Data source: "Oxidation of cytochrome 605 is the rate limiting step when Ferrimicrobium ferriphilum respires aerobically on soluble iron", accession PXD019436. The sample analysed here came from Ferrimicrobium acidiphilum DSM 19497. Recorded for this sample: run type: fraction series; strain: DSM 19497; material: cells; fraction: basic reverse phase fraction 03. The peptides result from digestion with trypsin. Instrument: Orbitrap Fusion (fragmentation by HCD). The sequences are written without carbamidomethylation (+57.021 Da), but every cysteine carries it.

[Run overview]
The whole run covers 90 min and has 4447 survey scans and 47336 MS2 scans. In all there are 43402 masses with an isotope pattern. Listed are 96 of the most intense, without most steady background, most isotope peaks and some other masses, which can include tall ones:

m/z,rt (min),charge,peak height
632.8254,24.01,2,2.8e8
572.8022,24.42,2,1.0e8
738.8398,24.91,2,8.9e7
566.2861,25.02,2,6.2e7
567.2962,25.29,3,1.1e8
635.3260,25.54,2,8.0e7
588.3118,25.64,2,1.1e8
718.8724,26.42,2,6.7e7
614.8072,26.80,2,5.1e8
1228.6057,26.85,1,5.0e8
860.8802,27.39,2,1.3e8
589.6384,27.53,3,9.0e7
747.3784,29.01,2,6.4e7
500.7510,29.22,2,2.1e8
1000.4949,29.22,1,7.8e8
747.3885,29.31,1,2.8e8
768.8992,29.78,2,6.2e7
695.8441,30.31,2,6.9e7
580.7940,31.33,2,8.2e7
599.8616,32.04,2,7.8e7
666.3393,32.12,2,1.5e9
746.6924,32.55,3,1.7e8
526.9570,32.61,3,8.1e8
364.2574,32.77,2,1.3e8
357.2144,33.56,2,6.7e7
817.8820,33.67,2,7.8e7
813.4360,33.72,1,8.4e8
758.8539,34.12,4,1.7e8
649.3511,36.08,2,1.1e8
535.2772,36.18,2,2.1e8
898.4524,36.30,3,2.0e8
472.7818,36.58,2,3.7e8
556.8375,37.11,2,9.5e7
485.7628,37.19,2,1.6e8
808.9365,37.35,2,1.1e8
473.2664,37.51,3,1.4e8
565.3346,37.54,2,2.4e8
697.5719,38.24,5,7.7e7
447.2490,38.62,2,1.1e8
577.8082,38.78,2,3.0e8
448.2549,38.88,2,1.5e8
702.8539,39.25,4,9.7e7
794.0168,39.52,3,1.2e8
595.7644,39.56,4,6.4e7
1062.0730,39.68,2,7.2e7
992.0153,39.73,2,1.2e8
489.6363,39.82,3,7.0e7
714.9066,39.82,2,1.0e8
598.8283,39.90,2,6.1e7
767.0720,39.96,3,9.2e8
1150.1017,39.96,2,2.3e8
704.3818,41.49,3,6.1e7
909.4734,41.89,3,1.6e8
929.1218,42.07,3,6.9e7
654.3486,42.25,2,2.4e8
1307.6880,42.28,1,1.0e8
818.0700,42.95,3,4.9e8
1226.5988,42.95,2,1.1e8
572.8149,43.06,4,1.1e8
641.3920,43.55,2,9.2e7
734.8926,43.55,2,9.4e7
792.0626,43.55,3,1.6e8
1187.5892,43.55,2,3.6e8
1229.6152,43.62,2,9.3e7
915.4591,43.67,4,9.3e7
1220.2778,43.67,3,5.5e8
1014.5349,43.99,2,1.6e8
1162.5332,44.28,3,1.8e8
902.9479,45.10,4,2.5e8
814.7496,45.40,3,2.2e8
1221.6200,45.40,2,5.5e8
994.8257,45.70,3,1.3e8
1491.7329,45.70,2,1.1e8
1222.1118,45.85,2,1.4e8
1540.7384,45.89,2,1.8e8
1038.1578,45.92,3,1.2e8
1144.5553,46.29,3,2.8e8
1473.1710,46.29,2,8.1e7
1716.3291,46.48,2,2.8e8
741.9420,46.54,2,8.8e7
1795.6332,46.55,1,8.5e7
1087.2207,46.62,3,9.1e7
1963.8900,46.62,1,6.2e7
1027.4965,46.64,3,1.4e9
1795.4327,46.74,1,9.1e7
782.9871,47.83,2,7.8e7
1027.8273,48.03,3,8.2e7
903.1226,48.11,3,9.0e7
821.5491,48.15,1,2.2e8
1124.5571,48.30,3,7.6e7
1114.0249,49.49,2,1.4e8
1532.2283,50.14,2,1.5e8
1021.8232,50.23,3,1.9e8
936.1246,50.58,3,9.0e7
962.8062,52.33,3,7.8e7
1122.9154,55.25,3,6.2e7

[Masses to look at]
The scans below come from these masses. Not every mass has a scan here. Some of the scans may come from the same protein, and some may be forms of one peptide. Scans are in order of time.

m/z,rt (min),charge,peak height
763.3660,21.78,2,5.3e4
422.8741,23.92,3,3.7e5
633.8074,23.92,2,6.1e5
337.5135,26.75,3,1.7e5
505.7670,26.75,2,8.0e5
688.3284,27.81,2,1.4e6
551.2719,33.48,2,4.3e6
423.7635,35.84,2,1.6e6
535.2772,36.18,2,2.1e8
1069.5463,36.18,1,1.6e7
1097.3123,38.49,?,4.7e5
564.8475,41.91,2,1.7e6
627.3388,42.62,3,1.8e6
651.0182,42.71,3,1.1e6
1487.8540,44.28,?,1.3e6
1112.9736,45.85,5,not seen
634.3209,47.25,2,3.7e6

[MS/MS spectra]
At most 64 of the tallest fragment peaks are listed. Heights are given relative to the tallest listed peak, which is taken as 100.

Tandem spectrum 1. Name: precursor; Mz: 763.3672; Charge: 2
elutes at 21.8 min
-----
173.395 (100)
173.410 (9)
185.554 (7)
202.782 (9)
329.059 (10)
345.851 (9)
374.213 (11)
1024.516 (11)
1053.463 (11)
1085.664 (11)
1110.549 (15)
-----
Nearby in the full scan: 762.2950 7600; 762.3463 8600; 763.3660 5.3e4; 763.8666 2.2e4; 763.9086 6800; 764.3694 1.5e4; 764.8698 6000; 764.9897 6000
Fragment ions: {"y_3 +AQR": 374.213, "y_10": 1110.549, "b_10": 1053.463}
Putative peptide: ASQESTSYQAVAQR
Probability correct: 60%
Protein: Cysteine--tRNA ligase (cysS2, A0A0D8FT03), if the peptide is right

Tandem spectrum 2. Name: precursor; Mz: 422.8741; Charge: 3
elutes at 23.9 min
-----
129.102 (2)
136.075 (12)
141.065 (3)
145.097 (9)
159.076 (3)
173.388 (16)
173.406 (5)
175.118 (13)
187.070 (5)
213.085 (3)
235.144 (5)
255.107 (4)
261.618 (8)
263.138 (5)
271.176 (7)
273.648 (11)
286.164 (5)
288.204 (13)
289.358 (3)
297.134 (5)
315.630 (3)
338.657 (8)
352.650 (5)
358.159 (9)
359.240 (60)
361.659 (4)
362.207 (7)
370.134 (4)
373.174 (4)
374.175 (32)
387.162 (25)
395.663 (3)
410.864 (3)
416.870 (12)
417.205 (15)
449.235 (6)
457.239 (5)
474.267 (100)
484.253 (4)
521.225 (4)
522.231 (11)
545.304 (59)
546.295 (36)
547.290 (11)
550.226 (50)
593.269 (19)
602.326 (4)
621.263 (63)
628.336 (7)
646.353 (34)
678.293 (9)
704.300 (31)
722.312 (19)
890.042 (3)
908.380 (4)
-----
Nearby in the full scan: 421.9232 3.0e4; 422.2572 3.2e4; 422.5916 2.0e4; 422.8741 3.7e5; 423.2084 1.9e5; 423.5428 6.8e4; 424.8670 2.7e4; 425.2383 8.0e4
Fragment ions: {"y_1 +R": 175.118, "y_2 +L": 288.204, "y_3 +A": 359.240, "y_4 +D": 474.267, "y_5 +A": 545.304, "y_6 +T": 646.353, "b_3 +DRD": 387.162, "b_4 +Y": 550.226, "b_5 +A": 621.263, "b_6 +T": 722.312, "b_6++": 361.659, "b_8 +AD": 908.380, "y_2-NH3": 271.176, "y_4-NH3": 457.239, "y_6-H2O": 628.336, "b_2-NH3": 255.107, "b_3-NH3": 370.134, "b_6-H2O": 704.300, "b_6-H2O++": 352.650, "a_4": 522.231, "a_5": 593.269, "precursor-H2O+++": 416.870, "int. AD-CO": 159.076, "int. AD": 187.070, "immonium Y": 136.075, "precursor-H2O+++ 13C": 417.205}
Putative peptide: DRDYATADALR
Probability correct: 99%
Protein: Cysteine--tRNA ligase (cysS2, A0A0D8FT03)

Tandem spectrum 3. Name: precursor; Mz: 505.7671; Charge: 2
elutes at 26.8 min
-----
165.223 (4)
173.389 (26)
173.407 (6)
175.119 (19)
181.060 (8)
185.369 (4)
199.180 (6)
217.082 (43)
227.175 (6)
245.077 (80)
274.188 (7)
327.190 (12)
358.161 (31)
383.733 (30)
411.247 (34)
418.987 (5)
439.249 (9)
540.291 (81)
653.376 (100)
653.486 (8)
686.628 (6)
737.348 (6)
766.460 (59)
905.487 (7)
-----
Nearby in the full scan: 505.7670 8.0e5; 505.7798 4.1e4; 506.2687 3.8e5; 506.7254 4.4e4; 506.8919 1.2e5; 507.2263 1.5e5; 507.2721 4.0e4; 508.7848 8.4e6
Fragment ions: {"y_1 +R": 175.119, "y_2 +V": 274.188, "y_3 +H": 411.247, "y_4 +E": 540.291, "y_5 +L": 653.376, "y_5++": 327.190, "y_6 +L": 766.460, "y_6++": 383.733, "b_2 +DQ(+0.98)": 245.077, "b_3 +L": 358.161, "b_6 +LEH": 737.348, "y_7-H2O++": 439.249, "a_2": 217.082, "int. LL-CO": 199.180, "int. LL": 227.175}
Putative peptide: DQ(+0.98)LLEHVR
Probability correct: 98%
Protein: L-lysine--8-amino-7-oxononanoate transaminase (bioK1, A0A0D8FYE0)

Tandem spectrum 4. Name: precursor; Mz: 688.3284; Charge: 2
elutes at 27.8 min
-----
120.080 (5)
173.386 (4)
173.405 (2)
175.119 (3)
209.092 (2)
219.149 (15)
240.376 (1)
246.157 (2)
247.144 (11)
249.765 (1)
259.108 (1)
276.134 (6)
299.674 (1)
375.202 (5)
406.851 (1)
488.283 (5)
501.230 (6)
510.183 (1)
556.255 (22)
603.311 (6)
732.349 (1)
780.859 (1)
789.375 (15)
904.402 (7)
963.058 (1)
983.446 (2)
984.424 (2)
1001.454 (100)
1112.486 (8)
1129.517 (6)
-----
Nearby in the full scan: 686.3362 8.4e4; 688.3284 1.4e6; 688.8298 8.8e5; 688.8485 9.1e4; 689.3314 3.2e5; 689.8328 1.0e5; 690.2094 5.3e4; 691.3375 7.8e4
Fragment ions: {"y_1 +R": 175.119, "y_2 +A": 246.157, "y_4 +EI": 488.283, "y_5 +D": 603.311, "y_6 +E": 732.349, "y_7 +G": 789.375, "y_8 +D": 904.402, "y_9 +P": 1001.454, "y_9++": 501.230, "y_10 +Q": 1129.517, "b_2 +VF": 247.144, "b_3 +Q": 375.202, "y_9-H2O": 983.446, "y_9-NH3": 984.424, "y_10-H2O++": 556.255, "b_10-H2O": 1112.486, "a_2": 219.149, "int. FQ": 276.134, "immonium F": 120.080}
Putative peptide: VFQPDGEDEIAR
Probability correct: 99%
Protein: histidine kinase (arlS1, A0A0D8FXY9)

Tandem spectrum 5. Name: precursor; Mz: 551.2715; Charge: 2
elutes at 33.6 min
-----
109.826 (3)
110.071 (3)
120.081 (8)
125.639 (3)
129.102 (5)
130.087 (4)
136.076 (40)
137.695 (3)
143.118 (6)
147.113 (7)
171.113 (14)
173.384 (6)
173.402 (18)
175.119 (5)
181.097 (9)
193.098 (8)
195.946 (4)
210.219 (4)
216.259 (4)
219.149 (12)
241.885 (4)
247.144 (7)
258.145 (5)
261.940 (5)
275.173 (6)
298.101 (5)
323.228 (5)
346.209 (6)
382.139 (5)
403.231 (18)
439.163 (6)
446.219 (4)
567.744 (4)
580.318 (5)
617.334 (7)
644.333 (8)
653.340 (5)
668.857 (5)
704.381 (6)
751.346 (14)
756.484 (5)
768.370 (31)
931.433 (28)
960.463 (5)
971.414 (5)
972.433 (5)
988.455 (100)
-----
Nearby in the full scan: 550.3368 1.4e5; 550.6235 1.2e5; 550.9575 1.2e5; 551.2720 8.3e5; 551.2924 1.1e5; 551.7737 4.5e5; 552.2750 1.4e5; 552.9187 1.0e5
Fragment ions: {"y_1 +K": 147.113, "y_2 +Q": 275.173, "y_3 +A": 346.209, "y_4 +G": 403.231, "y_6 +W(+31.99)F": 768.370, "y_7 +Y": 931.433, "y_8 +G": 988.455, "b_2 +LG": 171.113, "y_1-H2O": 129.102, "y_1-NH3": 130.087, "y_2-NH3": 258.145, "y_6-NH3": 751.346, "a_2": 143.118, "int. YW(+31.99)": 382.139, "int. GYW(+31.99)": 439.163, "immonium F": 120.081, "immonium Y": 136.076}
Putative peptide: LGYW(+31.99)FGAQK
Probability correct: 90%
Protein: L-lysine--8-amino-7-oxononanoate transaminase (bioK1, A0A0D8FYE0)

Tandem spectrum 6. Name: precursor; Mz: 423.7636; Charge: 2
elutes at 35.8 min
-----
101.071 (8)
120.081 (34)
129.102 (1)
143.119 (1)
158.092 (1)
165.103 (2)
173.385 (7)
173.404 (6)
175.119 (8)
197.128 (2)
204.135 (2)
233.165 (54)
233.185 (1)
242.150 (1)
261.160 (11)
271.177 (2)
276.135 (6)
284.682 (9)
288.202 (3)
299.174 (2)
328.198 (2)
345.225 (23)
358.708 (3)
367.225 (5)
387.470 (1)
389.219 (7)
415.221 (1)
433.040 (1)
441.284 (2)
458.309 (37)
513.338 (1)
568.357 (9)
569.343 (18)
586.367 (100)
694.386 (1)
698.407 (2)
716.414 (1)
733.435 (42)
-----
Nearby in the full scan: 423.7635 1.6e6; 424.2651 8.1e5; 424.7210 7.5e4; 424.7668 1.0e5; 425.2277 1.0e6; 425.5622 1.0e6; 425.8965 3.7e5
Fragment ions: {"y_1 +R": 175.119, "y_2 +I": 288.202, "y_3 +G": 345.225, "y_4 +L": 458.309, "y_5 +Q": 586.367, "y_6 +F": 733.435, "y_6++": 367.225, "b_2 +LF": 261.160, "b_3 +Q": 389.219, "y_1-NH3": 158.092, "y_2-NH3": 271.177, "y_3-NH3": 328.198, "y_4-NH3": 441.284, "y_5-NH3": 569.343, "y_6-NH3": 716.414, "y_6-NH3++": 358.708, "a_2": 233.165, "int. QL": 242.150, "int. FQ": 276.135, "int. QLG": 299.174, "immonium Q": 101.071, "immonium F": 120.081}
Putative peptide: LFQLGIR
Probability correct: 99%
Protein: Protein-glutamine gamma-glutamyltransferase-like C-terminal domain-containing protein (FEAC_03260, A0A0D8FY98)

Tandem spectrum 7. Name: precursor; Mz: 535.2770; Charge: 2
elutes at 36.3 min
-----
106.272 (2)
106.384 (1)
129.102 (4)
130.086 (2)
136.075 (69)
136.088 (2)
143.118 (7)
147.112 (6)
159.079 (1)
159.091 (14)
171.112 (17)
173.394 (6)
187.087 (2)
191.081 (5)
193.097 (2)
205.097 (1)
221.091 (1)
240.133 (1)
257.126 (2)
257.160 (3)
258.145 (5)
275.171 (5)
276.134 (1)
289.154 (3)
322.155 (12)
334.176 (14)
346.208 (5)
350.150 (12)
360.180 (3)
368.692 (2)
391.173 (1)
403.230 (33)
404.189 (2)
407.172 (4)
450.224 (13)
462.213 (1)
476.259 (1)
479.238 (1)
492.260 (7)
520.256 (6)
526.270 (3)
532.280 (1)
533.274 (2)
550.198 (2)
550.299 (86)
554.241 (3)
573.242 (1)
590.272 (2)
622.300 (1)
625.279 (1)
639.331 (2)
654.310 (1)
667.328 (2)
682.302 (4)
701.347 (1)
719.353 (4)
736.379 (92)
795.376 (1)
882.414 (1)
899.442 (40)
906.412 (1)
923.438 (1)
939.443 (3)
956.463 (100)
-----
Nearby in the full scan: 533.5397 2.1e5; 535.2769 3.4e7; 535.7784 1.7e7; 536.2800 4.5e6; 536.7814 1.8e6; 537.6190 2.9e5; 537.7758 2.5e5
Against scan 5, the neutral mass is about 31.99 Da lighter. The peaks in common include that scan's b_2, y_1, y_2, y_3 and y_4. Shifted by that mass: that scan's y_6 to 736.379, y_7 to 899.442, y_8 to 956.463.
Fragment ions: {"y_1 +K": 147.112, "y_2 +Q": 275.171, "y_3 +A": 346.208, "y_4 +G": 403.230, "y_5 +F": 550.299, "y_6 +W": 736.379, "y_6++": 368.692, "y_7 +Y": 899.442, "y_7++": 450.224, "y_8 +G": 956.463, "b_2 +LG": 171.112, "b_3 +Y": 334.176, "b_4 +W": 520.256, "b_5 +F": 667.328, "b_7 +GA": 795.376, "b_8 +Q": 923.438, "y_1-H2O": 129.102, "y_1-NH3": 130.086, "y_2-H2O": 257.160, "y_2-NH3": 258.145, "y_5-NH3": 533.274, "y_6-NH3": 719.353, "y_6-NH3++": 360.180, "y_7-NH3": 882.414, "y_8-NH3": 939.443, "b_8-NH3": 906.412, "a_2": 143.118, "a_4": 492.260, "a_5": 639.331, "precursor-H2O++": 526.270, "int. GY-CO": 193.097, "int. FG": 205.097, "int. GY": 221.091, "int. GAQ": 257.126, "int. FGA": 276.134, "int. YW-CO": 322.155, "int. YW": 350.150, "int. GYW": 407.172, "int. WFGA": 462.213, "int. GYWF": 554.241, "immonium Y": 136.075, "immonium W": 159.091}
Putative peptide: LGYWFGAQK
Probability correct: 99%
Protein: L-lysine--8-amino-7-oxononanoate transaminase (bioK1, A0A0D8FYE0)

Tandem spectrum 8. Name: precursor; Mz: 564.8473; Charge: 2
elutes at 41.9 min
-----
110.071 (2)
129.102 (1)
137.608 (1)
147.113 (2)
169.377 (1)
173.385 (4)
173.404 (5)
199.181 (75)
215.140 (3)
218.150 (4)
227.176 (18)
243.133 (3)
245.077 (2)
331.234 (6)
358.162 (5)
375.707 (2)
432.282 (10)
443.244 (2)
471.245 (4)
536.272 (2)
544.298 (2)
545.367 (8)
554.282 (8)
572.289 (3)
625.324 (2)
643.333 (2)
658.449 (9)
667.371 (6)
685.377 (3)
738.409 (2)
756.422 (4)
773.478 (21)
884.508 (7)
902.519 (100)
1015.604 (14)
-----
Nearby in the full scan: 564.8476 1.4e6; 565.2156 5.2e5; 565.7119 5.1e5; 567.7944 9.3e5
Fragment ions: {"y_1 +K": 147.113, "y_2 +A": 218.150, "y_3 +L": 331.234, "y_4 +T": 432.282, "y_5 +L": 545.367, "y_6 +L": 658.449, "y_7 +D": 773.478, "y_8 +E": 902.519, "y_9 +I": 1015.604, "b_2 +LI": 227.176, "b_4 +ED": 471.245, "y_1-H2O": 129.102, "y_8-H2O": 884.508, "a_2": 199.181, "int. LT": 215.140, "int. IE": 243.133, "int. ED": 245.077, "int. IED": 358.162}
Putative peptide: LIEDLLTLAK
Probability correct: 99%
Protein: histidine kinase (arlS1, A0A0D8FXY9)

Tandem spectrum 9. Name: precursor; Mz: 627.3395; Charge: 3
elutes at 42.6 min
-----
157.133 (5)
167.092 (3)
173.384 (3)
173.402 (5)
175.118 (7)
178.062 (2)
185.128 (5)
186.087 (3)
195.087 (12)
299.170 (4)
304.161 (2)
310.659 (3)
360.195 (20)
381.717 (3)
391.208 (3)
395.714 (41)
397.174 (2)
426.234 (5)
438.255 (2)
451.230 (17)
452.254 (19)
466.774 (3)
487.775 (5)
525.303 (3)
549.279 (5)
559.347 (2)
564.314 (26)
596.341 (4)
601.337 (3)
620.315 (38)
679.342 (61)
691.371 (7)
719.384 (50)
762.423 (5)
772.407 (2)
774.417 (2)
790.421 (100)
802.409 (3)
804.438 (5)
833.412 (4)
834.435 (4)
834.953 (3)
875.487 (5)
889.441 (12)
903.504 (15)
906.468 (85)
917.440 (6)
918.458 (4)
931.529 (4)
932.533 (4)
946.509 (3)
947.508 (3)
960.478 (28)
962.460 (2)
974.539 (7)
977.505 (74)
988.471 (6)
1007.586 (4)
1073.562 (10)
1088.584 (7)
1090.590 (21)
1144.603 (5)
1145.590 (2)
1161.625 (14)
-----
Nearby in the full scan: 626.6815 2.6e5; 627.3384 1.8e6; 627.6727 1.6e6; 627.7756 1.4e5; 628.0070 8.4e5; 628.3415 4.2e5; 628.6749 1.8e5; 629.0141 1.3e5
Fragment ions: {"y_1 +R": 175.118, "y_2 +E": 304.161, "y_3 +F": 451.230, "y_4 +I": 564.314, "y_5 +D": 679.342, "y_7 +NL": 906.468, "y_8 +A": 977.505, "y_9 +L": 1090.590, "y_10 +A": 1161.625, "b_2 +GH": 195.087, "b_4 +PV": 391.208, "b_6 +SA": 549.279, "b_7 +A": 620.315, "b_7++": 310.659, "b_8 +V": 719.384, "b_8++": 360.195, "b_9 +A": 790.421, "b_9++": 395.714, "b_10 +L": 903.504, "b_10++": 452.254, "b_11 +A": 974.539, "b_11++": 487.775, "b_12 +N": 1088.584, "b_13++ +L": 601.337, "y_6-H2O": 774.417, "y_7-NH3": 889.441, "y_8-NH3": 960.478, "y_9-NH3": 1073.562, "y_10-NH3": 1144.603, "y_16-NH3++": 834.953, "b_9-H2O": 772.407, "a_2": 167.092, "a_9": 762.423, "int. AL-CO": 157.133, "int. AL": 185.128, "int. AN": 186.087, "int. LAN": 299.170, "int. PVSAA": 426.234, "int. PVSAAV": 525.303}
Putative peptide: GHPVSAAVALANLDIFER
Probability correct: 99%
Protein: L-lysine--8-amino-7-oxononanoate transaminase (bioK1, A0A0D8FYE0)

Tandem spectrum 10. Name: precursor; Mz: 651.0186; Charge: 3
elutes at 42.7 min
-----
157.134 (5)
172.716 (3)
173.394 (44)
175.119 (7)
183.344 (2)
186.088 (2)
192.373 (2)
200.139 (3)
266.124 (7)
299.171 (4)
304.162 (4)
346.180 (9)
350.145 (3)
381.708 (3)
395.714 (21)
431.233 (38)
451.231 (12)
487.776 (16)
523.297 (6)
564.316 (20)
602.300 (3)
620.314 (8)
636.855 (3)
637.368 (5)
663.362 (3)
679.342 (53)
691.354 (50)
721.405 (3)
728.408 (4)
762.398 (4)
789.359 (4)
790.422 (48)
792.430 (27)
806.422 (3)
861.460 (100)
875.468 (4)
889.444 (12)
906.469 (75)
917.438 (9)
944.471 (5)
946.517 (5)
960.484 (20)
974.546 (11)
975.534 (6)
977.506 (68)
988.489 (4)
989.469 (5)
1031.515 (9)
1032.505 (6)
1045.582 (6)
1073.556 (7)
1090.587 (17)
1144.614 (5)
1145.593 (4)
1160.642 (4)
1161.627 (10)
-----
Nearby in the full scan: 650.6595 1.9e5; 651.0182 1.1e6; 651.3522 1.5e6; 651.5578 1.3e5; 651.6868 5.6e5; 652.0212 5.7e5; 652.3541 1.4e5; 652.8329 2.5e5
Compared with scan 9, this peptide measures about 71.04 Da heavier. The peaks in common include that scan's y_2, y_3, y_4, y_5, y_7, y_8, y_9 and y_10. Moved by the same mass, divided by the ion's charge: scan 9's b_2 to 266.124 (b_3 here), b_6 to 620.314 (b_7 here), b_7 to 691.354 (b_8 here), b_7++ to 346.180 (b_8++ here), b_8 to 790.422 (b_9 here).
Fragment ions: {"y_1 +R": 175.119, "y_2 +E": 304.162, "y_3 +F": 451.231, "y_4 +I": 564.316, "y_5 +D": 679.342, "y_6 +L": 792.430, "y_7 +N": 906.469, "y_8 +A": 977.506, "y_9 +L": 1090.587, "y_10 +A": 1161.627, "b_3 +AGH": 266.124, "b_7": 620.314, "b_8 +A": 691.354, "b_8++": 346.180, "b_9 +V": 790.422, "b_9++": 395.714, "b_10 +A": 861.460, "b_10++": 431.233, "b_11 +L": 974.546, "b_11++": 487.776, "b_12 +A": 1045.582, "b_12++": 523.297, "b_14++ +NL": 636.855, "y_7-NH3": 889.444, "y_8-NH3": 960.484, "y_9-NH3": 1073.556, "b_7-H2O": 602.300, "a_8": 663.362, "int. AN": 186.088, "int. LAN": 299.171}
Putative peptide: AGHPVSAAVALANLDIFER
Probability correct: 99%
Protein: L-lysine--8-amino-7-oxononanoate transaminase (bioK1, A0A0D8FYE0)

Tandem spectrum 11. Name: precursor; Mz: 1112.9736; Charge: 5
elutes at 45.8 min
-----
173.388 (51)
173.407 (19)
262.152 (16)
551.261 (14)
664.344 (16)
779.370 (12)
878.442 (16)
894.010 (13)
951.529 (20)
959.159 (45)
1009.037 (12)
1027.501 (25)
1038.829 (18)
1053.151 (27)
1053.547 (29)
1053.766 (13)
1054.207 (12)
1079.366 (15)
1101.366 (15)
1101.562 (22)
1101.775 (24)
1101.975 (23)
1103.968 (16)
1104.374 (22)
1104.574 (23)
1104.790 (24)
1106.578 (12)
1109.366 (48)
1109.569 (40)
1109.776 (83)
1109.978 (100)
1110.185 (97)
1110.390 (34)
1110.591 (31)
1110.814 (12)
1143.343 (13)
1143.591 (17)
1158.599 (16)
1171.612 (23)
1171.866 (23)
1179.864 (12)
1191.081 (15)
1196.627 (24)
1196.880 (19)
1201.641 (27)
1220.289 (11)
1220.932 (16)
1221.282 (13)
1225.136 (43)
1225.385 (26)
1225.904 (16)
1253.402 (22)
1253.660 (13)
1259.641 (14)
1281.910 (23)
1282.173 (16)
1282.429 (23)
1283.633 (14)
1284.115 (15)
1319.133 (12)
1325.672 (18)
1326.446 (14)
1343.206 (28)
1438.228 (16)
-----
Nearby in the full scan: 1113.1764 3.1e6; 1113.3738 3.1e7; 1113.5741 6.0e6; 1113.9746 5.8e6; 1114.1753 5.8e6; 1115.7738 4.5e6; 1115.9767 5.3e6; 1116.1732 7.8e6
Fragment ions: no ion series assigned
Putative peptide: no peptide assigned

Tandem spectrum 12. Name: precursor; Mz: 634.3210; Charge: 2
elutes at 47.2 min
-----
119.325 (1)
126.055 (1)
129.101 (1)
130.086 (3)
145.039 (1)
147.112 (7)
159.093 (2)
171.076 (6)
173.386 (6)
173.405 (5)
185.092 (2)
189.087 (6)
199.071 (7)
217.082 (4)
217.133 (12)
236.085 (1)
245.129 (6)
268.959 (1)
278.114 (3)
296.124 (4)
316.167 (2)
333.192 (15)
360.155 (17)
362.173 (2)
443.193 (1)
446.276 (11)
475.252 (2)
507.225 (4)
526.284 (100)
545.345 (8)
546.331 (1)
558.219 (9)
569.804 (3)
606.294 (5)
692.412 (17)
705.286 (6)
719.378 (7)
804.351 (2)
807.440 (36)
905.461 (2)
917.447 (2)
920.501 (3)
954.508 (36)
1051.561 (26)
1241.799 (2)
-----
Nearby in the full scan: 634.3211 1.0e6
Fragment ions: {"y_1 +K": 147.112, "y_2 +W": 333.192, "y_3 +L": 446.276, "y_4 +V": 545.345, "y_5 +F": 692.412, "y_6 +D": 807.440, "y_7 +F": 954.508, "y_8 +P": 1051.561, "y_8++": 526.284, "y_9++ +S": 569.804, "b_2 +ES": 217.082, "y_1-H2O": 129.101, "y_1-NH3": 130.086, "y_2-NH3": 316.167, "b_2-H2O": 199.071, "b_3-H2O": 296.124, "b_4-H2O": 443.193, "b_5-H2O": 558.219, "b_6-H2O": 705.286, "b_7-H2O": 804.351, "b_8-H2O": 917.447, "a_2": 189.087, "int. SP": 185.092, "int. PF-CO": 217.133, "int. PF": 245.129, "int. PFD": 360.155, "int. DFV": 362.173, "int. DFVL": 475.252, "int. PFDF": 507.225, "int. PFDFV": 606.294, "int. PFDFVL": 719.378, "immonium W": 159.093}
Putative peptide: ESPFDFVLWK
Probability correct: 99%
Protein: Cysteine--tRNA ligase (cysS2, A0A0D8FT03)

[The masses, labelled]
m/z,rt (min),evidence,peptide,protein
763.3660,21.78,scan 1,ASQESTSYQAVAQR (uncertain),"cysS2, if the peptide is right"
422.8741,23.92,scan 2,DRDYATADALR,cysS2
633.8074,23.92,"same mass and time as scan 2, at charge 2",DRDYATADALR,cysS2
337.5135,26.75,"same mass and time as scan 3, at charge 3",DQ(+0.98)LLEHVR,bioK1
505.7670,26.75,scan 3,DQ(+0.98)LLEHVR,bioK1
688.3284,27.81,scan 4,VFQPDGEDEIAR,arlS1
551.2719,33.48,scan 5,LGYW(+31.99)FGAQK,bioK1
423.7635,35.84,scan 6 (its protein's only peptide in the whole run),LFQLGIR,Protein-glutamine gamma-glutamyltransferase-like C-terminal domain-containing protein (A0A0D8FY98) (rests on one peptide)
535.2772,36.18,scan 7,LGYWFGAQK,bioK1
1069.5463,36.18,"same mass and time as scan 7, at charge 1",LGYWFGAQK,bioK1
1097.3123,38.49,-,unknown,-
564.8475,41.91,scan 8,LIEDLLTLAK,arlS1
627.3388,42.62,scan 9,GHPVSAAVALANLDIFER,bioK1
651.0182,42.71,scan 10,AGHPVSAAVALANLDIFER,bioK1
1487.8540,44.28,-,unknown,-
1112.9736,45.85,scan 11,unknown,-
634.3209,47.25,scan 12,ESPFDFVLWK,cysS2

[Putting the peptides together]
- Scans 2 and 12: 2 peptides of Cysteine--tRNA ligase (cysS2, A0A0D8FT03). These scans cover residues 175-184 and 415-425 of its 449 residues. Scan 1 may belong here too.
- Scans 3, 5, 7, 9 and 10: 4 peptides of L-lysine--8-amino-7-oxononanoate transaminase (bioK1, A0A0D8FYE0). These scans cover residues 263-271 and 319-345 of its 453 residues.
- Scans 4 and 8: 2 peptides of histidine kinase (arlS1, A0A0D8FXY9). These scans cover residues 259-270 and 340-349 of its 524 residues.